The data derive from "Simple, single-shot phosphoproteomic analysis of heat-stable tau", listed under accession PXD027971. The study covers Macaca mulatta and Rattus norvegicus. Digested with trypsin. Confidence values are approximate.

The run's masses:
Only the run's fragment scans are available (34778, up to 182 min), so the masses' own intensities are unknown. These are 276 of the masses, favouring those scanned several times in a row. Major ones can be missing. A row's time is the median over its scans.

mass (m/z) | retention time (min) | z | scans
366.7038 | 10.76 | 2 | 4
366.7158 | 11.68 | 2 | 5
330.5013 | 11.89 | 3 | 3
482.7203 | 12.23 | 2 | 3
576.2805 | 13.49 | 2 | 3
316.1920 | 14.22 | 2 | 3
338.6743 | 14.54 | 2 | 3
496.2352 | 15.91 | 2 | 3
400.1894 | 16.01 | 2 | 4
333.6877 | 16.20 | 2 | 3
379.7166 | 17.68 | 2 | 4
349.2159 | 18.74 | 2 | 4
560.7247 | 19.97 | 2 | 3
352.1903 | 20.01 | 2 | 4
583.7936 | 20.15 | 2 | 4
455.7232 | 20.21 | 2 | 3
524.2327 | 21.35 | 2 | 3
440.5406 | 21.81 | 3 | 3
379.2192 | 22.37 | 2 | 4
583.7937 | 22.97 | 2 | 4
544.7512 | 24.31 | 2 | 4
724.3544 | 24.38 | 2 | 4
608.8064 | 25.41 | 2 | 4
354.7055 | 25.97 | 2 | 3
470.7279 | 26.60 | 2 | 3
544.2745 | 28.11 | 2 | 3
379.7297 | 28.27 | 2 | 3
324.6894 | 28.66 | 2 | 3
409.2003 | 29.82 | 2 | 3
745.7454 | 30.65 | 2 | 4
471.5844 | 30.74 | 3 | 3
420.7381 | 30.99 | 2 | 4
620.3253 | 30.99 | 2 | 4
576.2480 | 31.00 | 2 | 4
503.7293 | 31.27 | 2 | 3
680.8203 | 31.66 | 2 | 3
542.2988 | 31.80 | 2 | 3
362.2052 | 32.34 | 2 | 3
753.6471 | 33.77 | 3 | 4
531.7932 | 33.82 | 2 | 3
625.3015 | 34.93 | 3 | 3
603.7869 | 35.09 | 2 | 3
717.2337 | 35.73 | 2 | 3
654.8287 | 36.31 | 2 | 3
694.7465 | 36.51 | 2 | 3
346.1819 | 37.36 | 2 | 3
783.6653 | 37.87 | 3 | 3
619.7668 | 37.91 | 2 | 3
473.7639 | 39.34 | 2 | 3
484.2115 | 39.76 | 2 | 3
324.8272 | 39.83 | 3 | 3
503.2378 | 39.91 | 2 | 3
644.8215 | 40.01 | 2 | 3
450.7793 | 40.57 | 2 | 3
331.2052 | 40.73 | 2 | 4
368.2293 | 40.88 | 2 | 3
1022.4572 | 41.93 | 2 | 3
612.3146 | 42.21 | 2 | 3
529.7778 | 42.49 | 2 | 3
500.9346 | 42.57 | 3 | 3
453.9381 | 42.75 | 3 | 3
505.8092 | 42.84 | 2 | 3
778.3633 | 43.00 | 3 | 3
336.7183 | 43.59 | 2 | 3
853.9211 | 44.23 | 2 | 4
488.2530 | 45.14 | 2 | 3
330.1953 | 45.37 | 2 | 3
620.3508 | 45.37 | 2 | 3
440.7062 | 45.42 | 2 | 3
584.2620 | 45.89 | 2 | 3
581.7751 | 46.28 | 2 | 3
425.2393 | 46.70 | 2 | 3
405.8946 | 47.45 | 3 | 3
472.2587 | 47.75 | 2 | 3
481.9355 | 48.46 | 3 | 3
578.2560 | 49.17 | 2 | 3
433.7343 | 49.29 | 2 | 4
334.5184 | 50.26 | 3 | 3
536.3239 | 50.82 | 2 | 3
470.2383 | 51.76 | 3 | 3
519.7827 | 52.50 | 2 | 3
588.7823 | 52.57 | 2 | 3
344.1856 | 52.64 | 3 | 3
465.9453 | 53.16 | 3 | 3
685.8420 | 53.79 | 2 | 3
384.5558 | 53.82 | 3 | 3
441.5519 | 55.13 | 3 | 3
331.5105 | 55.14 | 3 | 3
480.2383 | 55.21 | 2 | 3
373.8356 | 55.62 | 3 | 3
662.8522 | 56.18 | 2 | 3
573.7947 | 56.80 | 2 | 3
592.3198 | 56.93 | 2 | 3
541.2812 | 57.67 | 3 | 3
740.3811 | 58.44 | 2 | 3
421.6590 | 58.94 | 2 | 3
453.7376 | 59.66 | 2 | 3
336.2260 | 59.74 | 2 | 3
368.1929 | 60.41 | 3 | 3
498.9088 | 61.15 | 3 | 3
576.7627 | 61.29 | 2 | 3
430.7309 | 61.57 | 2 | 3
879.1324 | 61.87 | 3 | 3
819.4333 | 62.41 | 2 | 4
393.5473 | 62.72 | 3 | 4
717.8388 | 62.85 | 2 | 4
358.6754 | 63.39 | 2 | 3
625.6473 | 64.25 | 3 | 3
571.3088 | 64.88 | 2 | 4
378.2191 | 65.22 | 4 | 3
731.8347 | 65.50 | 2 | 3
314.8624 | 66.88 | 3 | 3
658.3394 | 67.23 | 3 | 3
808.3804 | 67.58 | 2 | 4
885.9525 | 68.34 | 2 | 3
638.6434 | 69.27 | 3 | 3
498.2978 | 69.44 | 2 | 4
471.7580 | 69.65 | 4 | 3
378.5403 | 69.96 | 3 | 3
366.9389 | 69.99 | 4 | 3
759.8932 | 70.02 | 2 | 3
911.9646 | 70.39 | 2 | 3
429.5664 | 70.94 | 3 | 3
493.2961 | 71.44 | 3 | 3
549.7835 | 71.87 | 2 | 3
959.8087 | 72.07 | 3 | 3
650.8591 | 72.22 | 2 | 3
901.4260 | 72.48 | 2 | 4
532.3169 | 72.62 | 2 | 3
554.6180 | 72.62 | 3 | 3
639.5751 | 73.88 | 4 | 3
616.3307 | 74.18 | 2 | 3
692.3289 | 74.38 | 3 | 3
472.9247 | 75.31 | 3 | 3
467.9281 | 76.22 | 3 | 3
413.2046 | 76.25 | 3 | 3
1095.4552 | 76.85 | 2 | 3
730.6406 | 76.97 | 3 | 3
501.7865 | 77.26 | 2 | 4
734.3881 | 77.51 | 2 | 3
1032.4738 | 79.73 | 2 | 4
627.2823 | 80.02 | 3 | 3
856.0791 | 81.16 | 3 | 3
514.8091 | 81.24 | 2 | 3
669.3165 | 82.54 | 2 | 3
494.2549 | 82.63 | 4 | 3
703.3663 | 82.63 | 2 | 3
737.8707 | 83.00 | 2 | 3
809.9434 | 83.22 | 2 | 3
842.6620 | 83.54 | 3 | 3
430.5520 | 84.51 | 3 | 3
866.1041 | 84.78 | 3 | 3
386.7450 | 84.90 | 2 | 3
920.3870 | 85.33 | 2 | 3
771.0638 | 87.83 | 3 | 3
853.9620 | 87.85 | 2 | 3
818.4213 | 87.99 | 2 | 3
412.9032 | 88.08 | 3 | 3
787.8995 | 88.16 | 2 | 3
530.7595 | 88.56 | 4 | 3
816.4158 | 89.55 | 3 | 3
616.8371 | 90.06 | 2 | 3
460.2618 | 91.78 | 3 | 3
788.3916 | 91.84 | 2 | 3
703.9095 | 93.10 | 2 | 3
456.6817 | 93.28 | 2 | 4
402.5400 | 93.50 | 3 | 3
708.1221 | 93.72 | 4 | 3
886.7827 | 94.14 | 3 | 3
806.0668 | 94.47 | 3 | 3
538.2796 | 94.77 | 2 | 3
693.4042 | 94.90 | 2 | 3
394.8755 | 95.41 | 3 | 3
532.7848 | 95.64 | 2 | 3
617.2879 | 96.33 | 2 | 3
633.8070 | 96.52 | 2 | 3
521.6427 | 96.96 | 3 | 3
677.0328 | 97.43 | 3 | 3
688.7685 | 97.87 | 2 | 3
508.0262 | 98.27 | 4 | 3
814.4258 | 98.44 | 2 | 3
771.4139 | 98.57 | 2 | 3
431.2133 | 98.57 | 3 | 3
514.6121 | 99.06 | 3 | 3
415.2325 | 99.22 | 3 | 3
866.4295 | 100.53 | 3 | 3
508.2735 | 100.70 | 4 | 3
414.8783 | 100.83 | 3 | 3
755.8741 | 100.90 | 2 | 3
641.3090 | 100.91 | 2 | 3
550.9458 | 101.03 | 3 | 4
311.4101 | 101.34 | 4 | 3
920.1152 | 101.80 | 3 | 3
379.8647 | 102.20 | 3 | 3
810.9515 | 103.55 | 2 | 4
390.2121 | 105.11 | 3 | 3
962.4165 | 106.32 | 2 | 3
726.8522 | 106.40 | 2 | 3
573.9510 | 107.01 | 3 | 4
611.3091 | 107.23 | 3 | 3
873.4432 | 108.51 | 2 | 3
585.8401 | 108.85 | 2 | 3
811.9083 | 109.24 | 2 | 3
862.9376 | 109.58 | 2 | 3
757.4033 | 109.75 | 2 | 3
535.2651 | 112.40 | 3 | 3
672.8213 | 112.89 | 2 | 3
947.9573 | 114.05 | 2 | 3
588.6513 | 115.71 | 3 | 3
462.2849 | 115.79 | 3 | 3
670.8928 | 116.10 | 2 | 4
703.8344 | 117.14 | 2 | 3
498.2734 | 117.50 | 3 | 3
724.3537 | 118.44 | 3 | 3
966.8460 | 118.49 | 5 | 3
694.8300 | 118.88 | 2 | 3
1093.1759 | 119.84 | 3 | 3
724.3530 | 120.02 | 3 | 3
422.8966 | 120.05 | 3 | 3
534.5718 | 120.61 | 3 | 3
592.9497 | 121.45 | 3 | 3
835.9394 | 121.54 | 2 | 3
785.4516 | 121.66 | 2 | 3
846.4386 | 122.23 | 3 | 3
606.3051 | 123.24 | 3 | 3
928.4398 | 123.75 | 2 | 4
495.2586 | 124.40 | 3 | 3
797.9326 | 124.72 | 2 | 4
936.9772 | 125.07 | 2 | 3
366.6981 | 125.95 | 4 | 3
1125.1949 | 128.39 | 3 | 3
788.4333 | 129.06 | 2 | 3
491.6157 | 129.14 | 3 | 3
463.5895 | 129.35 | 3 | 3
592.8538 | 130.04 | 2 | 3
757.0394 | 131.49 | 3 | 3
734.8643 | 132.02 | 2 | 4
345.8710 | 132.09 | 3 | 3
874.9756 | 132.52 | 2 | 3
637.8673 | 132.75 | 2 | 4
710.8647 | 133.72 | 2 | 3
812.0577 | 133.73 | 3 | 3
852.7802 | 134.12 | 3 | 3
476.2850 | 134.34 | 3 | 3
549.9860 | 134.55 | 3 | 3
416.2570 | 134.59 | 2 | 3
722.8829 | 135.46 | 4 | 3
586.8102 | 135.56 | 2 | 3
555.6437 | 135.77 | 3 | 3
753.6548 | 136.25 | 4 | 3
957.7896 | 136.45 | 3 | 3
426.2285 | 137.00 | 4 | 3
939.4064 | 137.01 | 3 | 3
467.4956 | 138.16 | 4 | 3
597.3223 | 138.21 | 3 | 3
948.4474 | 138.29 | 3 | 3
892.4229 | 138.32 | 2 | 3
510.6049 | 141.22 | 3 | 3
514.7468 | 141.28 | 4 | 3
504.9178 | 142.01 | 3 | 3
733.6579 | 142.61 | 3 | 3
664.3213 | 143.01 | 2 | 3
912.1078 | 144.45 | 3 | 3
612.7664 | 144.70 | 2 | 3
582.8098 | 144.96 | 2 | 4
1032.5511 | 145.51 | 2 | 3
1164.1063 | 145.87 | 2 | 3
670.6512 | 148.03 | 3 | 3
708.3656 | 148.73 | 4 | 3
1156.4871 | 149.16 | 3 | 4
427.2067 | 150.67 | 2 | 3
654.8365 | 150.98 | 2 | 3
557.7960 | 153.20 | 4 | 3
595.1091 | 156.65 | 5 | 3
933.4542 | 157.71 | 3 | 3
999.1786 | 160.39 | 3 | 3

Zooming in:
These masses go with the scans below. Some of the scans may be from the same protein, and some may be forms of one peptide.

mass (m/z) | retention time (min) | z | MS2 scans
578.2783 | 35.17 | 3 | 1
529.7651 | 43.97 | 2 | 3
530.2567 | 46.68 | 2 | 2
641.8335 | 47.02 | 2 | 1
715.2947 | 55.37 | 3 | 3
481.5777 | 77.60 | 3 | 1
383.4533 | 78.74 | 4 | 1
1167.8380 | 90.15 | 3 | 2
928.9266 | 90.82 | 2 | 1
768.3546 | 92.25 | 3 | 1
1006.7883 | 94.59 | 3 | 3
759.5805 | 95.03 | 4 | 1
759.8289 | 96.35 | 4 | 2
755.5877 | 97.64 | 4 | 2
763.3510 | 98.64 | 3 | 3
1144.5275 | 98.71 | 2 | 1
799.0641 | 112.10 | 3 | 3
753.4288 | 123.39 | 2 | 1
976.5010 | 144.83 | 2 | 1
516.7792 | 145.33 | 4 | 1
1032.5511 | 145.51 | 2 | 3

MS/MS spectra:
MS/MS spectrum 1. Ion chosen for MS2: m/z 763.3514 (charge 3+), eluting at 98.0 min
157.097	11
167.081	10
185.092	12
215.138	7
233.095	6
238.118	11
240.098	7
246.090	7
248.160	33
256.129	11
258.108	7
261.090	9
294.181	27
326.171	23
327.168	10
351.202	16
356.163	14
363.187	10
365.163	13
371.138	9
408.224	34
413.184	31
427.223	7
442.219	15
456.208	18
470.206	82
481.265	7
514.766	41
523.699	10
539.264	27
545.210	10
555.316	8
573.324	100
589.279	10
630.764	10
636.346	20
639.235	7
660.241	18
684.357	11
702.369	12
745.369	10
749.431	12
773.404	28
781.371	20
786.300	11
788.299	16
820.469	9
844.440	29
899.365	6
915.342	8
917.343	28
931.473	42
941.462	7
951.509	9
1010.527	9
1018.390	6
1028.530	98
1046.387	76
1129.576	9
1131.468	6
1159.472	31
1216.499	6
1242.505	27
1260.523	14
Annotated peaks: 157.097: PS-CO internal | 167.081: PS-H2O internal | 185.092: PS internal | 215.138: LT internal | 233.095: a2 | 238.118: PSA-H2O internal | 248.160: y2 | 256.129: PSA internal | 258.108: QQ[Deamidated] internal | 261.090: b2 | 326.171: PLD internal | 327.168: PSAA internal | 363.187: y3 | 456.208: PSAAE internal | 514.766: y10 2+ | 523.699: b8 2+ | 555.316: y5-H2O | 573.324: y5 | 630.764: b10 2+ | 660.241: b5 | 684.357: y6-H2O | 702.369: y6 | 773.404: y7 | 788.299: b6 | 844.440: y8 | 917.343: b7 | 931.473: y9 | 1018.390: a8 | 1028.530: y10 | 1046.387: b8 | 1129.576: y11 | 1159.472: b9 | 1242.505: b10-H2O | 1260.523: b10
Candidate peptides:
#1 MEFHDQQ[Deamidated]ELTPSAAEPLDTK | 95%
Source protein: Microtubule-associated protein (EGK_04746, G7N8T0)

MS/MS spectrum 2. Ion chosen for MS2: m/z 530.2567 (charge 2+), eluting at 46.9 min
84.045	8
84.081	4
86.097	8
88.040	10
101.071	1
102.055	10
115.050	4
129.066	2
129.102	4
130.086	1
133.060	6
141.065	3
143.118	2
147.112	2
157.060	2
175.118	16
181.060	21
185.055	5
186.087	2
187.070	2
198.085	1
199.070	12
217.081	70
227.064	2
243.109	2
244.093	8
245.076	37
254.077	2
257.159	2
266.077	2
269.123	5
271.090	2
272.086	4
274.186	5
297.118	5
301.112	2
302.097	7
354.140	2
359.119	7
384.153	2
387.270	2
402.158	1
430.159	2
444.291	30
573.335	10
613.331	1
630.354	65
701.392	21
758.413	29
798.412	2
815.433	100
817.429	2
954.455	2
Annotated peaks: 84.045: immonium E-H2O | 86.097: immonium L/I | 88.040: a1 | 101.071: GA-CO internal | 102.055: immonium E | 115.050: GG internal | 129.066: GA internal | 175.118: y1 | 186.087: GGA internal | 187.070: Q[Deamidated]G internal | 217.081: a2 | 227.064: b2-H2O | 243.109: GGAG internal | 244.093: Q[Deamidated]GG internal | 245.076: b2 | 257.159: y2-NH3 | 274.186: y2 | 302.097: b3 | 359.119: b4 | 387.270: y3 | 402.158: a5 | 430.159: b5 | 444.291: y4 | 573.335: y5 | 613.331: y6-NH3 | 630.354: y6 | 701.392: y7 | 758.413: y8 | 798.412: y9-NH3 | 815.433: y9
Candidate peptides:
#1 DQ[Deamidated]GGAGEGLVR | 98%
Source protein: Microtubule-associated protein (EGK_04746, G7N8T0)

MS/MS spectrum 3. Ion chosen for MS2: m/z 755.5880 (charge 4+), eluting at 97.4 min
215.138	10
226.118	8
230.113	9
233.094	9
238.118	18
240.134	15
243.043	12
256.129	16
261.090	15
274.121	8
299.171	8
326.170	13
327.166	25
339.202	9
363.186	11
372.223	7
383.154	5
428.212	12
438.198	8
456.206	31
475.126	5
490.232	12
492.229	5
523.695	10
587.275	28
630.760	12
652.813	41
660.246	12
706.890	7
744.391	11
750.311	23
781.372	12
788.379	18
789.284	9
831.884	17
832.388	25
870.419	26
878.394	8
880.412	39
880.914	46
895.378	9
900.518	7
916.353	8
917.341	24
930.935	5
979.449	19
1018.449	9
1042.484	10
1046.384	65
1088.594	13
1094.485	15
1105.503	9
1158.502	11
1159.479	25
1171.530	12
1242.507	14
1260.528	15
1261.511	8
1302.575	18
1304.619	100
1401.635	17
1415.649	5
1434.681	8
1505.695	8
Against scan 1, the neutral mass is about 731.29 Da heavier. Shared peaks include scan 1's b2, b5, b7, b8, b8 2+, b9, b10 and b10 2+. Moved by the same mass, divided by the ion's charge: that scan's y2 to 979.449 (y8 here), y3 to 1094.485 (y9 here), y5 to 1304.619 (y11 here), y10 2+ to 880.412 (y16 2+ here).
Annotated peaks: 215.138: LT internal | 230.113: SAA internal | 233.094: a2 | 238.118: PSA-H2O internal | 256.129: PSA internal | 261.090: b2 | 326.170: PLD internal | 327.166: PSAA internal | 363.186: y3 | 456.206: PSAAE internal | 490.232: y8 2+ | 492.229: y4 | 523.695: b8 2+ | 587.275: y16 3+ | 630.760: b10 2+ | 652.813: y11 2+ | 660.246: b5 | 750.311: y6 | 788.379: y14 2+ | 789.284: b6 | 831.884: y15 2+ | 832.388: y15 2+ isotope | 878.394: y7 | 880.412: y16 2+ | 880.914: y16 2+ isotope | 917.341: b7 | 930.935: y17 2+ | 979.449: y8 | 1046.384: b8 | 1094.485: y9 | 1159.479: b9 | 1171.530: y21-H2O 2+ | 1242.507: b10-H2O | 1260.528: b10 | 1304.619: y11 | 1415.649: y12-H2O
Candidate peptides:
#1 MEFHDQ[Deamidated]QELTPSAAEPLDTKEEESEK | 95%
Source protein: Microtubule-associated protein (EGK_04746, G7N8T0)

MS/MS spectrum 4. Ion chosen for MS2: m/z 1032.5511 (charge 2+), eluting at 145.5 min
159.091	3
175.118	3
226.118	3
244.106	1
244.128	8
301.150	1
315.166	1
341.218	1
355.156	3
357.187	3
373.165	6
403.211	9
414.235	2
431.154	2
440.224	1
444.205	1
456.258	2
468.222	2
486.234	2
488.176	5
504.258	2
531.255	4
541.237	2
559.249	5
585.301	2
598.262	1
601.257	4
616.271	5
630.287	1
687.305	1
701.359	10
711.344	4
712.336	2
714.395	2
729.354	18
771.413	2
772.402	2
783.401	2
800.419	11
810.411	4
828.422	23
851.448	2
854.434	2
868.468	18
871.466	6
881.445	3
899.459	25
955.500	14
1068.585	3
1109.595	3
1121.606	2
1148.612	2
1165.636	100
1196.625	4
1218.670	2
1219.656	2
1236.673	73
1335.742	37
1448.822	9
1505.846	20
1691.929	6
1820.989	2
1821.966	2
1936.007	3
Annotated peaks: 159.091: immonium W | 175.118: y1 | 226.118: b2-H2O | 244.106: WG internal | 244.128: b2 | 341.218: GLVA internal | 355.156: b3-H2O | 403.211: y3 | 431.154: DEW internal | 456.258: WGLV internal | 486.234: EWGL internal | 488.176: DEWG internal | 504.258: y4 | 531.255: a4 | 541.237: b4-H2O | 559.249: b4 | 598.262: b5-H2O | 616.271: b5 | 701.359: a6 | 711.344: b6-H2O | 714.395: y6 | 729.354: b6 | 771.413: y7 | 772.402: b15-NH3 2+ | 810.411: b7-H2O | 828.422: b7 | 851.448: y8-NH3 | 868.468: y8 | 871.466: b17-NH3 2+ | 881.445: b8-H2O | 899.459: b8 | 955.500: y9 | 1068.585: y10 | 1109.595: b10 | 1148.612: y11-NH3 | 1165.636: y11 | 1196.625: b11 | 1218.670: y12-H2O | 1219.656: y12-NH3 | 1236.673: y12 | 1335.742: y13 | 1448.822: y14 | 1505.846: y15 | 1691.929: y16 | 1936.007: y18
Candidate peptides:
#1 KDEWGLVAPISPGPLTPMR | 99%
Source protein: Microtubule-associated protein (EGK_04746, G7N8T0)

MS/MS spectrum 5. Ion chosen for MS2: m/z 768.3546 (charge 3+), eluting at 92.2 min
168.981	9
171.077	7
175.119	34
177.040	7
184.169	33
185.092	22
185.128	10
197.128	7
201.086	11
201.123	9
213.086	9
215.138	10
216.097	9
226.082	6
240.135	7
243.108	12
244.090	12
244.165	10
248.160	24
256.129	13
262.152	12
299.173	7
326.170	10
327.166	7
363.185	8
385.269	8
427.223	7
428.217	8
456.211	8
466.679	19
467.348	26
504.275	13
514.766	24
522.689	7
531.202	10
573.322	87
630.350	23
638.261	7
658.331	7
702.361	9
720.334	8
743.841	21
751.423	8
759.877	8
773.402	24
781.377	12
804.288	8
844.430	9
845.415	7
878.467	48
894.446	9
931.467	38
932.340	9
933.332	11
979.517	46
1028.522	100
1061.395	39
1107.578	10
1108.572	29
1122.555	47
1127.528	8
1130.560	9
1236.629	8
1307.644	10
Compared with scan 1, the neutral mass is about 15.01 Da heavier. The peaks in common include scan 1's y3, y5, y6, y7, y8, y9, y10 and y10 2+. Moved by the same mass, divided by the ion's charge: that scan's b7 to 932.340, b8 to 1061.395, b8 2+ to 531.202, b10 2+ to 638.261.
Annotated peaks: 213.086: b2-CH4SO | 248.160: y2 | 256.129: PSA internal | 326.170: PLD internal | 327.166: PSAA internal | 363.185: y3 | 466.679: b7 2+ | 514.766: y10 2+ | 522.689: b8-NH3 2+ | 531.202: b8 2+ | 573.322: y5 | 638.261: b10 2+ | 702.361: y6 | 773.402: y7 | 804.288: b6 | 844.430: y8 | 931.467: y9 | 932.340: b7 | 1028.522: y10 | 1061.395: b8
Candidate peptides:
#1 M[Oxidation]EFHDQQELTPSAAEPLDTK | 99%
Source protein: Microtubule-associated protein (EGK_04746, G7N8T0)

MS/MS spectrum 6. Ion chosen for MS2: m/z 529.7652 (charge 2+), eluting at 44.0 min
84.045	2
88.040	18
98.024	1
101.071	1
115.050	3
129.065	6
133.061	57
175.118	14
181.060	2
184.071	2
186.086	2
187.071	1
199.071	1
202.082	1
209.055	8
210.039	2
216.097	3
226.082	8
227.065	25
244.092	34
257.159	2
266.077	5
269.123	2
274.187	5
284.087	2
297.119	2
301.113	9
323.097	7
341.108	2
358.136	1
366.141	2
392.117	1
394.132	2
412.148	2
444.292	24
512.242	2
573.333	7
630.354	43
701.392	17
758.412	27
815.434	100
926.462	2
Relative to scan 2, the neutral mass is about 0.98 Da lighter. The peaks in common include that scan's y1, y2, y4, y5, y6, y7, y8 and y9. Moved by the same mass: scan 2's b2 to 244.092, b3 to 301.113, b4 to 358.136.
Annotated peaks: 84.045: immonium E-H2O | 88.040: a1 | 101.071: immonium Q | 115.050: GG internal | 129.065: GA internal | 175.118: y1 | 186.086: QG internal | 187.071: GE internal | 216.097: a2 | 226.082: b2-H2O | 227.065: b2-NH3 | 244.092: b2 | 257.159: y2-NH3 | 274.187: y2 | 284.087: b3-NH3 | 301.113: b3 | 341.108: b4-NH3 | 358.136: b4 | 412.148: b5-NH3 | 444.292: y4 | 573.333: y5 | 630.354: y6 | 701.392: y7 | 758.412: y8 | 815.434: y9 | 926.462: y10-NH3
Candidate peptides:
#1 DQGGAGEGLVR | 99%
Source protein: Microtubule-associated protein (EGK_04746, G7N8T0)

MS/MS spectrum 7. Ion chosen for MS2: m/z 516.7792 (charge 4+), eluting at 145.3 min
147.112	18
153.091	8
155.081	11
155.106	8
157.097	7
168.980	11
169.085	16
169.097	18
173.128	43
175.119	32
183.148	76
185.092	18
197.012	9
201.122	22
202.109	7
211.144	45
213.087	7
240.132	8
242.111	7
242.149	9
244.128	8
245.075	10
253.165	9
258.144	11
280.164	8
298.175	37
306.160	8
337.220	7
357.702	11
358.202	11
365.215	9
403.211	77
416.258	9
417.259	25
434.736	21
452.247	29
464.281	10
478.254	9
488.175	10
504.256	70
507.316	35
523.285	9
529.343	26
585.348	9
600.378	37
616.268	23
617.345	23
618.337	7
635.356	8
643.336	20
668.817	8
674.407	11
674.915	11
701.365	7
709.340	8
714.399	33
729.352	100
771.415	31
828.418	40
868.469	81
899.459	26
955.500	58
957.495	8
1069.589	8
The same neutral mass as scan 4, in a different charge state and at about the same time. Recurring here: that scan's b8, y1, y3, y4, y6, y7, y8 and y9.
Annotated peaks: 155.081: PG internal | 157.097: SP-CO internal | 169.097: AP internal | 173.128: IS-CO internal | 175.119: y1 | 183.148: PI-CO internal | 185.092: SP internal | 201.122: IS internal | 202.109: y3 2+ | 211.144: PI internal | 242.111: SPG internal | 244.128: b2 | 245.075: DE internal | 280.164: PIS-H2O internal | 298.175: PIS internal | 306.160: y2 | 357.702: y6 2+ | 365.215: PGPL internal | 403.211: y3 | 434.736: y8 2+ | 452.247: PISPG internal | 478.254: y9 2+ | 488.175: DEWG internal | 504.256: y4 | 616.268: b5 | 617.345: y5 | 714.399: y6 | 729.352: b6 | 771.415: y7 | 828.418: b7 | 868.469: y8 | 899.459: b8 | 955.500: y9
Candidate peptides:
#1 KDEWGLVAPISPGPLTPMR | 99%
Source protein: Microtubule-associated protein (EGK_04746, G7N8T0)

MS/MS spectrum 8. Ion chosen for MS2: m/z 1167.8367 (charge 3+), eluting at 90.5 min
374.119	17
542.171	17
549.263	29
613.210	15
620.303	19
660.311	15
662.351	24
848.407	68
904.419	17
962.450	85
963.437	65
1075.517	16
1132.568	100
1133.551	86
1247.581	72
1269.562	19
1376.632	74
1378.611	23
Annotated peaks: 374.119: b3 | 542.171: b5-H2O | 549.263: y5 | 613.210: b6-H2O | 662.351: y6 | 848.407: y8 | 962.450: y9 | 1132.568: y11 | 1247.581: y12 | 1376.632: y13
Candidate peptides:
#1 EDEEGAFGEHGSQGTYSNTKEN[Deamidated]GINGELTSADR isolated at M+1 | 55%
#2 EDEEGAFGEHGSQGTYSNTKENGIN[Deamidated]GELTSADR isolated at M+1 | 30%
Source protein: Microtubule-associated protein (EGK_04746, G7N8T0)

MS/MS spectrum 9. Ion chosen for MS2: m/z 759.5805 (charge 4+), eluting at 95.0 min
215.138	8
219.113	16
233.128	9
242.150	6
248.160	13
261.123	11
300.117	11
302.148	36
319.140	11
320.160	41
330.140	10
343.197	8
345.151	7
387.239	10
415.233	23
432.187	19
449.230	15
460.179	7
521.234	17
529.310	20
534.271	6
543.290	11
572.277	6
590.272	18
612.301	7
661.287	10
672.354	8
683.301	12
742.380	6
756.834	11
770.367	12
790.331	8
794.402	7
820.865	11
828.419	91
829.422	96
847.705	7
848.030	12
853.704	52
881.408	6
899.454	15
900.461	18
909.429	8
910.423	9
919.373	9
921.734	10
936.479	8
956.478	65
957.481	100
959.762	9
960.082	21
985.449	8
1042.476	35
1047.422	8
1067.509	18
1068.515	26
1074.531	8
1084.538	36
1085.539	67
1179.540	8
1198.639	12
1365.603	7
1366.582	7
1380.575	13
Annotated peaks: 248.160: y2 | 302.148: GFP internal | 319.140: NGF internal | 330.140: b4 | 449.230: y4 | 460.179: b5-NH3 | 590.272: y11 2+ | 612.301: y5 | 683.301: y13 2+ | 756.834: y14 2+ | 770.367: y7 | 790.331: PYREDE internal | 820.865: y16 2+ | 853.704: y23 3+ | 881.408: y8-NH3 | 921.734: y25 3+ | 985.449: y9 | 1042.476: y10 | 1179.540: y11 | 1365.603: y13
Candidate peptides:
#1 SANGFPYREDEEGAFGEHGSQGTYSNTK | 99%
Source protein: Microtubule-associated protein (EGK_04746, G7N8T0)

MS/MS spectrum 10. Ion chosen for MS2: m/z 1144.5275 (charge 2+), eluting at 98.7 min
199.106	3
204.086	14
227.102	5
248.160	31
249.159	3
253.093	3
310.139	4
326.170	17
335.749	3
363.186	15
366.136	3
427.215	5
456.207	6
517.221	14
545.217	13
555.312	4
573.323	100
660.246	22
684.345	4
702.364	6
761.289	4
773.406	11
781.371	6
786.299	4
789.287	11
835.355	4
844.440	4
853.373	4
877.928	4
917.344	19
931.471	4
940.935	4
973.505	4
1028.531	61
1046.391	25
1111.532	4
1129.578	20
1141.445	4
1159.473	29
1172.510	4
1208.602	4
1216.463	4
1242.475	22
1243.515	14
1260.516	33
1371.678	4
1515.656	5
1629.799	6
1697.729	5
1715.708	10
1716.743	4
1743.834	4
Same neutral mass as scan 1, at another charge. A modification may sit on another residue here, which would move the fragments between the two sites. Shared peaks include scan 1's y3, y5, y6, y7, y8, y9, y10 and y11.
Annotated peaks: 199.106: TP internal | 227.102: EP internal | 248.160: y2 | 253.093: HD internal | 326.170: PLD internal | 363.186: y3 | 427.215: PLDT internal | 456.207: PSAAE internal | 517.221: a4 | 545.217: b4 | 555.312: y5-H2O | 573.323: y5 | 660.246: b5 | 684.345: y6-H2O | 702.364: y6 | 761.289: a6 | 773.406: y7 | 789.287: b6 | 844.440: y8 | 917.344: b7 | 931.471: y9 | 940.935: y17 2+ | 1028.531: y10 | 1046.391: b8 | 1129.578: y11 | 1141.445: b9-H2O | 1159.473: b9 | 1243.515: b10-NH3 | 1260.516: b10 | 1371.678: y13 | 1515.656: b13 | 1697.729: b15-H2O | 1715.708: b15 | 1743.834: y16
Candidate peptides:
#1 MEFHDQ[Deamidated]QELTPSAAEPLDTK | 95%
Source protein: Microtubule-associated protein (EGK_04746, G7N8T0)

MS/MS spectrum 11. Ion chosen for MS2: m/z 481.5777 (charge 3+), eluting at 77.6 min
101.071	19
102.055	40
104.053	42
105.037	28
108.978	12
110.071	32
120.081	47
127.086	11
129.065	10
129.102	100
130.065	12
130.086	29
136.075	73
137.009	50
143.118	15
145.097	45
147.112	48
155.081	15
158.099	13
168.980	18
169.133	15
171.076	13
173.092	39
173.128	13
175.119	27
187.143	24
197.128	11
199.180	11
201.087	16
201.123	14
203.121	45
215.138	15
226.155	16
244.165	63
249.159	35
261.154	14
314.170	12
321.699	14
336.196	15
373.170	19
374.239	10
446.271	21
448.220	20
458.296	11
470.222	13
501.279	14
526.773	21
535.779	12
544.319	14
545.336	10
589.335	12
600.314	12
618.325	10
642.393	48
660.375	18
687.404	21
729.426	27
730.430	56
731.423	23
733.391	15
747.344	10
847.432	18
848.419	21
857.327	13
Annotated peaks: 102.055: immonium E | 104.053: immonium M | 129.102: y1-H2O | 130.086: y1-NH3 | 145.097: a2 | 147.112: y1 | 155.081: b2-H2O | 173.092: b2 | 226.155: y2-H2O | 244.165: y2 | 373.170: b4 | 458.296: y4 | 470.222: b5 | 526.773: y10-H2O 2+ | 535.779: y10 2+ | 589.335: y5 | 660.375: y6
Candidate peptides:
#1 TAEAPPSEAMTLPK | 99%
Source protein: a variant or close relative of Microtubule-associated protein (EGK_04746, G7N8T0)

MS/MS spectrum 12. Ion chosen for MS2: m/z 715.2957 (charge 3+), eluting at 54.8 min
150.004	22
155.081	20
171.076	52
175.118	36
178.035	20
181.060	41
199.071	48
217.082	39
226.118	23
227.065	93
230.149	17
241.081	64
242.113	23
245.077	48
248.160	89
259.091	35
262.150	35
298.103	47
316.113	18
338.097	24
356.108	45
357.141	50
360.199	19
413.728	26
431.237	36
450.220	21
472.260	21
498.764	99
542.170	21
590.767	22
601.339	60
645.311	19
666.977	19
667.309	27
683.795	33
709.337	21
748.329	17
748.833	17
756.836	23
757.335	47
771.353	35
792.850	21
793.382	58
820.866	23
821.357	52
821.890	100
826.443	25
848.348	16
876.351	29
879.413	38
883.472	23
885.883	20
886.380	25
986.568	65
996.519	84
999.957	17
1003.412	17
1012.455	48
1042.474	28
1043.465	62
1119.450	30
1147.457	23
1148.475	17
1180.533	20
Annotated peaks: 217.082: a2 | 227.065: b2-H2O | 230.149: y2-H2O | 245.077: b2 | 248.160: y2 | 298.103: EEG-H2O internal | 316.113: EEG internal | 356.108: b3-H2O | 450.220: y4 | 542.170: b5-H2O | 590.767: y11 2+ | 683.795: y13 2+ | 748.329: y14-H2O 2+ | 748.833: y14-H2O 2+ isotope | 757.335: y14 2+ | 771.353: y7 | 792.850: y15 2+ | 821.357: y16 2+ | 885.883: y17 2+ | 886.380: y17 2+ isotope | 1043.465: y10 | 1180.533: y11
Candidate peptides:
#1 EDEEGAFGEHGSQGTYSN[Deamidated]TK | 98%
Source protein: Microtubule-associated protein (EGK_04746, G7N8T0)

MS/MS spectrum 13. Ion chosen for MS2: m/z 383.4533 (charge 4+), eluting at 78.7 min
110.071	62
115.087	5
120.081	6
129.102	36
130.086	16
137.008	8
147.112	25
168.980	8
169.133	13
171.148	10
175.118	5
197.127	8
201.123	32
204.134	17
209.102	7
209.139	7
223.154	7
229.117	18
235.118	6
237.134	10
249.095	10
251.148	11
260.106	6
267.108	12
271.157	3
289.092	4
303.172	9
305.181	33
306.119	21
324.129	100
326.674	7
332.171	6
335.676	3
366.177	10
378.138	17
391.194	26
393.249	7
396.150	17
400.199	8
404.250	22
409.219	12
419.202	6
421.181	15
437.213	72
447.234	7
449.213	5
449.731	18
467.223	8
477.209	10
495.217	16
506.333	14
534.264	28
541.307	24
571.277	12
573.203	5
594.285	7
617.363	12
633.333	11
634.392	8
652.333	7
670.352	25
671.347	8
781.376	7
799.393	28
Annotated peaks: 110.071: immonium H | 129.102: y1-H2O | 130.086: y1-NH3 | 147.112: y1 | 169.133: PV-CO internal | 197.127: PV internal | 201.123: VT internal | 204.134: y2 | 209.102: AH internal | 209.139: HV-CO internal | 223.154: HI-CO internal | 229.117: VE internal | 237.134: HV internal | 251.148: HI internal | 267.108: EH internal | 271.157: y5 2+ | 305.181: y3 | 306.119: b3-H2O | 324.129: b3 | 326.674: y6-H2O 2+ | 335.676: y6 2+ | 366.177: EHV internal | 378.138: EEH-H2O internal | 391.194: y7-H2O 2+ | 396.150: EEH internal | 400.199: y7 2+ | 404.250: y4 | 409.219: a4 | 419.202: b4-H2O | 437.213: b4 | 449.731: y8 2+ | 467.223: EHVT internal | 495.217: VEEH internal | 534.264: b5 | 541.307: y5 | 633.333: b6 | 652.333: y6-H2O | 670.352: y6 | 781.376: y7-H2O | 799.393: y7
Candidate peptides:
#1 DAHIPVVEEHVTGK | 99%
Source protein: a variant or close relative of Microtubule-associated protein (EGK_04746, G7N8T0)

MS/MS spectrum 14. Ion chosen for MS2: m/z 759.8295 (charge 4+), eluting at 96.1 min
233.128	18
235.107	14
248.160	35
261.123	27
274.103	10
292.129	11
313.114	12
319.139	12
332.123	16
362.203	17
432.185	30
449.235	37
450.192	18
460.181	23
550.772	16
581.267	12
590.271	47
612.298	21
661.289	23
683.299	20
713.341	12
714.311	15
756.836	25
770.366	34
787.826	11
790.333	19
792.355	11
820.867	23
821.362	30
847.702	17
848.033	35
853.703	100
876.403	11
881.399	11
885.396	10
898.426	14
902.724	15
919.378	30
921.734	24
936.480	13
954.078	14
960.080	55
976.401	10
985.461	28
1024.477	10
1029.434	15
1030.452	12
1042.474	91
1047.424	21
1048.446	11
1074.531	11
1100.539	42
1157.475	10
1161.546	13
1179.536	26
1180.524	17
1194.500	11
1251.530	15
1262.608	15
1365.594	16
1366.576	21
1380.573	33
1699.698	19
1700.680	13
Compared with scan 9, this peptide measures about 1.00 Da heavier. Shared peaks include scan 9's y11, y11 2+, y13, y13 2+, y14 2+, y16 2+, y23 3+ and y25 3+.
Annotated peaks: 233.128: PY-CO internal | 248.160: y2 | 261.123: PY internal | 274.103: b3 | 313.114: b4-H2O | 362.203: y3 | 449.235: y4 | 460.181: b5-H2O | 581.267: y11-H2O 2+ | 590.271: y11 2+ | 612.298: y5 | 661.289: PYRED internal | 683.299: y13 2+ | 713.341: y6 | 756.836: y14 2+ | 770.366: y7 | 790.333: PYREDE internal | 792.355: y15 2+ | 820.867: y16 2+ | 821.362: y22 3+ | 853.703: y23 3+ | 876.403: b8-H2O | 881.399: y8-NH3 | 885.396: y17 2+ | 898.426: y8 | 902.724: y24 3+ | 921.734: y25 3+ | 960.080: y26 3+ | 985.461: y9 | 1024.477: y10-H2O | 1042.474: y10 | 1179.536: y11 | 1365.594: y13
Candidate peptides:
#1 SAN[Deamidated]GFPYREDEEGAFGEHGSQGTYSNTK | 90%
Source protein: Microtubule-associated protein (EGK_04746, G7N8T0)

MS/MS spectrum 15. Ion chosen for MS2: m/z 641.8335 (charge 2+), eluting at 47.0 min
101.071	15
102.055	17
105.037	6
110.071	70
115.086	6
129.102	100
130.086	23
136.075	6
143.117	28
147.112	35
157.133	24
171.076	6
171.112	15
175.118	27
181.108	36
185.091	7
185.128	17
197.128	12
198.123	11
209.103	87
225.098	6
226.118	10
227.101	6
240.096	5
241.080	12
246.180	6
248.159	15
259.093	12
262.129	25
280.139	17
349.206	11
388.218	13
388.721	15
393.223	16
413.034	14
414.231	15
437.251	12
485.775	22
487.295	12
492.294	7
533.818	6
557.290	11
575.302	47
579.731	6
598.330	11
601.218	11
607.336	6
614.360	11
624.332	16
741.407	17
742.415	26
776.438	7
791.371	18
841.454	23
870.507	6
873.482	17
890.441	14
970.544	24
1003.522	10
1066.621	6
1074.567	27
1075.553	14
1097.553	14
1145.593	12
Annotated peaks: 102.055: immonium E | 110.071: immonium H | 129.102: y1-H2O | 130.086: y1-NH3 | 147.112: y1 | 157.133: AL-CO internal | 181.108: a2 | 185.128: AL internal | 209.103: b2 | 227.101: Q[Deamidated]P internal | 248.159: y2 | 262.129: b3-H2O | 280.139: b3 | 349.206: y3 | 393.223: b4 | 492.294: b5 | 557.290: y5-H2O | 575.302: y5 | 791.371: y7 | 890.441: y8 | 1003.522: y9 | 1074.567: y10 | 1145.593: y11
Candidate peptides:
#1 HAALVSQ[Deamidated]PETTK | 98%
Source protein: Microtubule-associated protein (EGK_04746, G7N8T0)

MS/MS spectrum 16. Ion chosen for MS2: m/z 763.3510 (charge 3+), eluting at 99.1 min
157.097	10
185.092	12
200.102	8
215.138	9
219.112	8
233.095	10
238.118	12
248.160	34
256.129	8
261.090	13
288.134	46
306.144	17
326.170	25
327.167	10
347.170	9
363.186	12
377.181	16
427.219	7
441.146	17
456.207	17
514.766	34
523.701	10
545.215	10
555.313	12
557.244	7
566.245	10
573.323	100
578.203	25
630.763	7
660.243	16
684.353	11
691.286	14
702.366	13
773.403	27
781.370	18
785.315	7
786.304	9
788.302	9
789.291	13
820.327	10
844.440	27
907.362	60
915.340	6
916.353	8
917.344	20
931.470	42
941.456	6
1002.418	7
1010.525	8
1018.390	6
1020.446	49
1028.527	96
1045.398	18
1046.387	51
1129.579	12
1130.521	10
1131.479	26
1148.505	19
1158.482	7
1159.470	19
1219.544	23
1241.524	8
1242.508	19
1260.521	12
Same precursor as scan 1. Shared peaks include that scan's y5, y6, y7, y8, y9, y10, y10 2+ and y11.
Annotated peaks: 157.097: PS-CO internal | 185.092: PS internal | 215.138: LT internal | 233.095: a2 | 238.118: PSA-H2O internal | 248.160: y2 | 256.129: PSA internal | 261.090: b2 | 326.170: PLD internal | 327.167: PSAA internal | 363.186: y3 | 427.219: PLDT internal | 456.207: PSAAE internal | 514.766: y10 2+ | 523.701: b8 2+ | 545.215: b4 | 555.313: y5-H2O | 573.323: y5 | 630.763: b10 2+ | 660.243: b5 | 684.353: y6-H2O | 702.366: y6 | 773.403: y7 | 788.302: b6 | 844.440: y8 | 917.344: b7 | 931.470: y9 | 1018.390: a8 | 1028.527: y10 | 1046.387: b8 | 1129.579: y11 | 1131.479: a9 | 1159.470: b9 | 1242.508: b10-H2O | 1260.521: b10
Candidate peptides:
#1 MEFHDQQ[Deamidated]ELTPSAAEPLDTK | 55%
#2 MEFHDQ[Deamidated]QELTPSAAEPLDTK | 45%
Positional isomers that this scan does not fully resolve.
Source protein: Microtubule-associated protein (EGK_04746, G7N8T0)

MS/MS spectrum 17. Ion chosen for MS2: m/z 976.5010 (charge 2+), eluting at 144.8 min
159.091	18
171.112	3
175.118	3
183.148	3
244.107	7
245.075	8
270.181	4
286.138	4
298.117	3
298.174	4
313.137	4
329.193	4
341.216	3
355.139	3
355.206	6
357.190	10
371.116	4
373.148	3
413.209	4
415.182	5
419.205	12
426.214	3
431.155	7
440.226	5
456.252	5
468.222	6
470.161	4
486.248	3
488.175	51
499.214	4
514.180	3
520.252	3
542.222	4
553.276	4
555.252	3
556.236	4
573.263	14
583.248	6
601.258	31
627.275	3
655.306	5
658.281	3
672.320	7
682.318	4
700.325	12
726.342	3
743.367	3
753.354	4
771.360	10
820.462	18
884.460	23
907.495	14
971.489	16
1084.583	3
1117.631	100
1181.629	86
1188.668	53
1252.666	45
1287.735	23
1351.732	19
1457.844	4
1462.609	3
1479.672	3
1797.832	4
Annotated peaks: 159.091: immonium W | 171.112: GL internal | 175.118: y1 | 244.107: WG internal | 245.075: b2 | 270.181: GLV internal | 298.174: PIS internal | 341.216: GLVA internal | 355.139: EWG-H2O internal | 355.206: y3-CH4SO | 357.190: WGL internal | 373.148: EWG internal | 419.205: y3 | 431.155: b3 | 456.252: y4-CH4SO | 470.161: b4-H2O | 486.248: y9 2+ | 488.175: b4 | 520.252: y4 | 573.263: a5 | 583.248: b5-H2O | 601.258: b5 | 682.318: b6-H2O | 700.325: b6 | 743.367: a7 | 753.354: b7-H2O | 771.360: b7 | 820.462: y8-CH4SO | 884.460: y8 | 907.495: y9-CH4SO | 971.489: y9 | 1084.583: y10 | 1117.631: y11-CH4SO | 1181.629: y11 | 1188.668: y12-CH4SO | 1252.666: y12 | 1287.735: y13-CH4SO | 1351.732: y13 | 1457.844: y15-CH4SO
Candidate peptides:
#1 DEWGLVAPISPGPLTPM[Oxidation]R | 99%
Source protein: Microtubule-associated protein (EGK_04746, G7N8T0)

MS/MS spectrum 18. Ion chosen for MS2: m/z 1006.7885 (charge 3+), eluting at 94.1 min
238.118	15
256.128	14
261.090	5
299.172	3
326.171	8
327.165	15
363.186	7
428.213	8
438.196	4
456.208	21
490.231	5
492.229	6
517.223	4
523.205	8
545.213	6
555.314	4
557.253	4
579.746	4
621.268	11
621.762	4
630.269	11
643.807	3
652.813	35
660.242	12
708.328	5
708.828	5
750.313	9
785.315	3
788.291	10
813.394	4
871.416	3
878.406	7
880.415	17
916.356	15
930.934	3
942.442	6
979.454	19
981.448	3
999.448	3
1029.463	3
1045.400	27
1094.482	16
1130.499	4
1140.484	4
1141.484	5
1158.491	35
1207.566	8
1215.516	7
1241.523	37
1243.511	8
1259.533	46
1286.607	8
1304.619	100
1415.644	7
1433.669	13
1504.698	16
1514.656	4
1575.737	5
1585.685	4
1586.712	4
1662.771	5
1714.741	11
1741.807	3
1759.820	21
Against scan 3, this peptide measures about 0.98 Da lighter. The peaks in common include that scan's y7, y8, y8 2+, y9, y11, y11 2+, y16 2+ and y17 2+. Moved by the same mass, divided by the ion's charge: that scan's b7 to 916.356, b8 to 1045.400, b8 2+ to 523.205, b9 to 1158.491, b10 to 1259.533.
Annotated peaks: 238.118: PSA-H2O internal | 256.128: PSA internal | 261.090: b2 | 326.171: PLD internal | 327.165: PSAA internal | 363.186: y3 | 456.208: PSAAE internal | 490.231: y8 2+ | 492.229: y4 | 517.223: a4 | 523.205: b8 2+ | 545.213: b4 | 555.314: PLDTK internal | 579.746: b9 2+ | 621.268: y5 | 621.762: b10-NH3 2+ | 630.269: b10 2+ | 643.807: y11-H2O 2+ | 652.813: y11 2+ | 660.242: b5 | 708.328: y12-H2O 2+ | 708.828: y12-NH3 2+ | 750.313: y6 | 871.416: y16-H2O 2+ | 878.406: y7 | 880.415: y16 2+ | 916.356: b7 | 930.934: y17 2+ | 979.454: y8 | 1045.400: b8 | 1094.482: y9 | 1140.484: b9-H2O | 1141.484: b9-H2O isotope | 1158.491: b9 | 1207.566: y10 | 1241.523: b10-H2O | 1259.533: b10 | 1286.607: y11-H2O | 1304.619: y11 | 1415.644: y12-H2O | 1433.669: y12 | 1504.698: y13 | 1514.656: b13 | 1575.737: y14 | 1585.685: b14 | 1662.771: y15 | 1714.741: b15 | 1741.807: y16-H2O | 1759.820: y16
Candidate peptides:
#1 MEFHDQQELTPSAAEPLDTKEEESEK | 99%
Source protein: Microtubule-associated protein (EGK_04746, G7N8T0)

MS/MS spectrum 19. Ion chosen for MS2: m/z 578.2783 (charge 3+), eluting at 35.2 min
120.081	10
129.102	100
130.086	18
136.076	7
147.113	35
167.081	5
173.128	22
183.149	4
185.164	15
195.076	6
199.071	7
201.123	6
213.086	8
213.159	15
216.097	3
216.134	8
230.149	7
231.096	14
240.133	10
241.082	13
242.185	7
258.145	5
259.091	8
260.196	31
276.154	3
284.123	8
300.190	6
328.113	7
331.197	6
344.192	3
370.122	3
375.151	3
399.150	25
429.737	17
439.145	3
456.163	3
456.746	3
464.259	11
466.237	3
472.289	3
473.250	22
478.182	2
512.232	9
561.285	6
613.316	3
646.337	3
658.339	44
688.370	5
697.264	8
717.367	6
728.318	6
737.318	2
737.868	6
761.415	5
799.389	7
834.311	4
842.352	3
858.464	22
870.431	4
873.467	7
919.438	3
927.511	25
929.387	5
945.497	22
Annotated peaks: 129.102: y1-H2O | 130.086: y1-NH3 | 147.113: y1 | 231.096: a2 | 241.082: b2-H2O | 242.185: y2-H2O | 259.091: b2 | 260.196: y2 | 284.123: PGE internal | 344.192: KQS internal | 370.122: b3-H2O | 399.150: PGED internal | 472.289: KQSK internal | 512.232: PGEDL internal | 561.285: y5 | 658.339: y6 | 728.318: b13-H2O 2+ | 737.318: b13 2+ | 737.868: y13 2+ | 842.352: b7-H2O | 873.467: y8 | 929.387: b8-H2O
Candidate peptides:
#1 EEESEKQSKPGEDLK | 90%
Source protein: Microtubule-associated protein (EGK_04746, G7N8T0)

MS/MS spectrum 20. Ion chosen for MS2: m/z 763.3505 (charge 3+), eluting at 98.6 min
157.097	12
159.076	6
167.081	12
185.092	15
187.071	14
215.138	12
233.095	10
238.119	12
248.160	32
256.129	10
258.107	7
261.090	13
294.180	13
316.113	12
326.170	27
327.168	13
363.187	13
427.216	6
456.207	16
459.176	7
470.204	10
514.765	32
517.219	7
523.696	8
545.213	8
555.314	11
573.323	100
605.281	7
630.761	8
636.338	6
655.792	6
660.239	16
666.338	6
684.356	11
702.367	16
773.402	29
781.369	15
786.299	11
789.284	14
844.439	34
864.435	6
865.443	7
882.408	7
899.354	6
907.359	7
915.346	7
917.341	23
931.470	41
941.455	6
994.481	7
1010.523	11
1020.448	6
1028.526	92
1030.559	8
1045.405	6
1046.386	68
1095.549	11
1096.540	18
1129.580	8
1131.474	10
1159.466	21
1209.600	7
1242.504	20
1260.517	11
The same precursor as scan 1. A modification may sit on another residue here, which would move the fragments between the two sites. Recurring here: that scan's y5, y6, y7, y8, y9, y10, y10 2+ and y11.
Annotated peaks: 157.097: PS-CO internal | 159.076: SA internal | 167.081: PS-H2O internal | 185.092: PS internal | 215.138: LT internal | 233.095: a2 | 238.119: PSA-H2O internal | 248.160: y2 | 256.129: PSA internal | 258.107: Q[Deamidated]Q internal | 261.090: b2 | 326.170: PLD internal | 327.168: PSAA internal | 363.187: y3 | 427.216: PLDT internal | 456.207: PSAAE internal | 459.176: b7 2+ | 514.765: y10 2+ | 517.219: a4 | 523.696: b8 2+ | 545.213: b4 | 555.314: y5-H2O | 573.323: y5 | 630.761: b10 2+ | 660.239: b5 | 684.356: y6-H2O | 702.367: y6 | 773.402: y7 | 789.284: b6 | 844.439: y8 | 917.341: b7 | 931.470: y9 | 1010.523: y10-H2O | 1028.526: y10 | 1046.386: b8 | 1129.580: y11 | 1131.474: a9 | 1159.466: b9 | 1242.504: b10-H2O | 1260.517: b10
Candidate peptides:
#1 MEFHDQ[Deamidated]QELTPSAAEPLDTK | 95%
Source protein: Microtubule-associated protein (EGK_04746, G7N8T0)

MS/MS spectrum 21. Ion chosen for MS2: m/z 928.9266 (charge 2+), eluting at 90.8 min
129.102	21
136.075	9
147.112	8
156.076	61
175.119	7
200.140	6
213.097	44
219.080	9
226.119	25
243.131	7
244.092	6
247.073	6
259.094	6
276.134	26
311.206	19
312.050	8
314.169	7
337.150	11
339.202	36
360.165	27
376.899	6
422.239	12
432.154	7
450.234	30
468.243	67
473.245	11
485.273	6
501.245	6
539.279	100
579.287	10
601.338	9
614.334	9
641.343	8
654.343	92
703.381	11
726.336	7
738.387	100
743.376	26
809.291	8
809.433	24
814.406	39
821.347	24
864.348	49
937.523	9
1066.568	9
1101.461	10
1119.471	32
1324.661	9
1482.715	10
Annotated peaks: 156.076: y1 | 213.097: y2 | 219.080: a2 | 247.073: b2 | 360.165: y3 | 432.154: b4 | 473.245: y4 | 641.343: y6 | 738.387: y7 | 809.433: y8 | 937.523: y9 | 1066.568: y10 | 1101.461: b10-H2O | 1119.471: b10 | 1324.661: y12 | 1482.715: y14
Candidate peptides:
#1 DMQGTEEEKAPPALFGH | 99%
Source protein: Microtubule-associated protein (EGK_04746, G7N8T0)

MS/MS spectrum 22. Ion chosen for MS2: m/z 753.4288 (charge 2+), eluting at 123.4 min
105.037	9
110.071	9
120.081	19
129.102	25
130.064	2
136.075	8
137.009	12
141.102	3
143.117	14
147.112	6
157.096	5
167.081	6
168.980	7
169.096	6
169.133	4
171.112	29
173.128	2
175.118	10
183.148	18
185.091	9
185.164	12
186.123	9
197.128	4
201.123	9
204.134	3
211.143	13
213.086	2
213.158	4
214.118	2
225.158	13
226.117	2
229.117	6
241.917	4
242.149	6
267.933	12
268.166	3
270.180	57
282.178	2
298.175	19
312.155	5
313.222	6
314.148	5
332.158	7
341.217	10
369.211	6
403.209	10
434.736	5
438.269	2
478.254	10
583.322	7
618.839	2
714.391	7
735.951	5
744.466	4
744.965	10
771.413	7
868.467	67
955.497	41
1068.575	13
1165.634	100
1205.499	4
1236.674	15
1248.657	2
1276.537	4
Against scan 4, the neutral mass is about 558.24 Da lighter. Recurring here: scan 4's y3, y6, y7, y8, y9, y10, y11 and y12. Shifted by that mass: that scan's b6 to 171.112 (b2 here), b7 to 270.180 (b3 here), b8 to 341.217 (b4 here).
Annotated peaks: 141.102: AP-CO internal | 143.117: a2 | 157.096: SP-CO internal | 167.081: SP-H2O internal | 169.096: AP internal | 171.112: b2 | 173.128: IS-CO internal | 175.118: y1 | 183.148: PI-CO internal | 185.091: SP internal | 185.164: LV-CO internal | 201.123: IS internal | 211.143: PI internal | 213.158: LV internal | 268.166: VAP internal | 270.180: b3 | 282.178: API internal | 298.175: PIS internal | 313.222: a4 | 341.217: b4 | 369.211: APIS internal | 403.209: y3 | 434.736: y8 2+ | 438.269: b5 | 478.254: y9 2+ | 583.322: y11 2+ | 618.839: y12 2+ | 714.391: y6 | 771.413: y7 | 868.467: y8 | 955.497: y9 | 1068.575: y10 | 1165.634: y11 | 1236.674: y12
Candidate peptides:
#1 GLVAPISPGPLTPMR | 99%
Source protein: Microtubule-associated protein (EGK_04746, G7N8T0)

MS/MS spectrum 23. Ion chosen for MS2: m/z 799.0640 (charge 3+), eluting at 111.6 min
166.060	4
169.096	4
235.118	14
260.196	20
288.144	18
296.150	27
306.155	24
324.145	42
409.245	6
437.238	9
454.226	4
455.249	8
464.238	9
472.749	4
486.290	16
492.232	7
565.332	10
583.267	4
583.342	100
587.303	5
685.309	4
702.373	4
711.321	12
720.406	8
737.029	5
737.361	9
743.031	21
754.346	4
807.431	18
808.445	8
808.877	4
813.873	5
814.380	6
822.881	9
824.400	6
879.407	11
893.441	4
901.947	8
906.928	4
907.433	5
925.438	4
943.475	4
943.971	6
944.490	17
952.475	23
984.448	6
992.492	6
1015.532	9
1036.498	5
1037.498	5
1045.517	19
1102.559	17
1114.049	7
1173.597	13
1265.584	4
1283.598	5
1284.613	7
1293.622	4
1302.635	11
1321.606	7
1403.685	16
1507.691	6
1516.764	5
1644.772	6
Annotated peaks: 169.096: b2 | 235.118: PH internal | 260.196: y2 | 288.144: b3-H2O | 296.150: HW-CO internal | 306.155: b3 | 324.145: HW internal | 437.238: PPEI internal | 464.238: y8-NH3 2+ | 472.749: y8 2+ | 486.290: y4 | 492.232: b4 | 565.332: y5-H2O | 583.342: y5 | 587.303: y11 2+ | 720.406: y6 | 743.031: y20 3+ | 807.431: y7 | 879.407: b8 | 893.441: y17-NH3 2+ | 901.947: y17 2+ | 906.928: b17 2+ | 907.433: b17 2+ isotope | 943.475: y18-H2O 2+ | 943.971: y18-H2O 2+ isotope | 944.490: y8 | 952.475: y18 2+ | 992.492: b9 | 1015.532: y9 | 1045.517: y19 2+ | 1102.559: y10 | 1114.049: y20 2+ | 1173.597: y11 | 1293.622: b12 | 1302.635: y12 | 1403.685: y13 | 1516.764: y14
Candidate peptides:
#1 APHWTSAQLTEASAHSHPPEIK | 99%
Source protein: Microtubule-associated protein (EGK_04746, G7N8T0)

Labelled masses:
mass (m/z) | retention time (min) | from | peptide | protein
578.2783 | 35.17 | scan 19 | EEESEKQSKPGEDLK | Microtubule-associated protein (G7N8T0)
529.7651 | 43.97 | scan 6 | DQGGAGEGLVR | Microtubule-associated protein (G7N8T0)
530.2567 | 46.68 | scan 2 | DQ[Deamidated]GGAGEGLVR | Microtubule-associated protein (G7N8T0)
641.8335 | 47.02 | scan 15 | HAALVSQ[Deamidated]PETTK | Microtubule-associated protein (G7N8T0)
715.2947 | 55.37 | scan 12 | EDEEGAFGEHGSQGTYSN[Deamidated]TK | Microtubule-associated protein (G7N8T0)
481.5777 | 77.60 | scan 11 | TAEAPPSEAMTLPK | a variant or close relative of Microtubule-associated protein (G7N8T0)
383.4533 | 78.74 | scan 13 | DAHIPVVEEHVTGK | a variant or close relative of Microtubule-associated protein (G7N8T0)
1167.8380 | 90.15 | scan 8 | EDEEGAFGEHGSQGTYSNTKEN[Deamidated]GINGELTSADR isolated at M+1 (uncertain) | Microtubule-associated protein (G7N8T0)
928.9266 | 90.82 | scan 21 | DMQGTEEEKAPPALFGH | Microtubule-associated protein (G7N8T0)
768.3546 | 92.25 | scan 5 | M[Oxidation]EFHDQQELTPSAAEPLDTK | Microtubule-associated protein (G7N8T0)
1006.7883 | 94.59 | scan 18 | MEFHDQQELTPSAAEPLDTKEEESEK | Microtubule-associated protein (G7N8T0)
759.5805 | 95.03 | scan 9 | SANGFPYREDEEGAFGEHGSQGTYSNTK | Microtubule-associated protein (G7N8T0)
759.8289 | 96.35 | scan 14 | SAN[Deamidated]GFPYREDEEGAFGEHGSQGTYSNTK | Microtubule-associated protein (G7N8T0)
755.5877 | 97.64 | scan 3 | MEFHDQ[Deamidated]QELTPSAAEPLDTKEEESEK | Microtubule-associated protein (G7N8T0)
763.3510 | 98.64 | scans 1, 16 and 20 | MEFHDQ[Deamidated]QELTPSAAEPLDTK | Microtubule-associated protein (G7N8T0)
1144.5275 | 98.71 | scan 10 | MEFHDQ[Deamidated]QELTPSAAEPLDTK | Microtubule-associated protein (G7N8T0)
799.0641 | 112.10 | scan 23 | APHWTSAQLTEASAHSHPPEIK | Microtubule-associated protein (G7N8T0)
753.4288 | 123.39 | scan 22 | GLVAPISPGPLTPMR | Microtubule-associated protein (G7N8T0)
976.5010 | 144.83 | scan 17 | DEWGLVAPISPGPLTPM[Oxidation]R | Microtubule-associated protein (G7N8T0)
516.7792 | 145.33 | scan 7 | KDEWGLVAPISPGPLTPMR | Microtubule-associated protein (G7N8T0)
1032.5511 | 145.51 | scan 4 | KDEWGLVAPISPGPLTPMR | Microtubule-associated protein (G7N8T0)

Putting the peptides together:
- Scans 1, 2, 3, 4, 5, 6, 7, 8, 9, 10, 11, 12, 13, 14, 15, 16, 17, 18, 19, 20, 21, 22 and 23: 15 peptides of Microtubule-associated protein (EGK_04746, G7N8T0) or of its close relatives.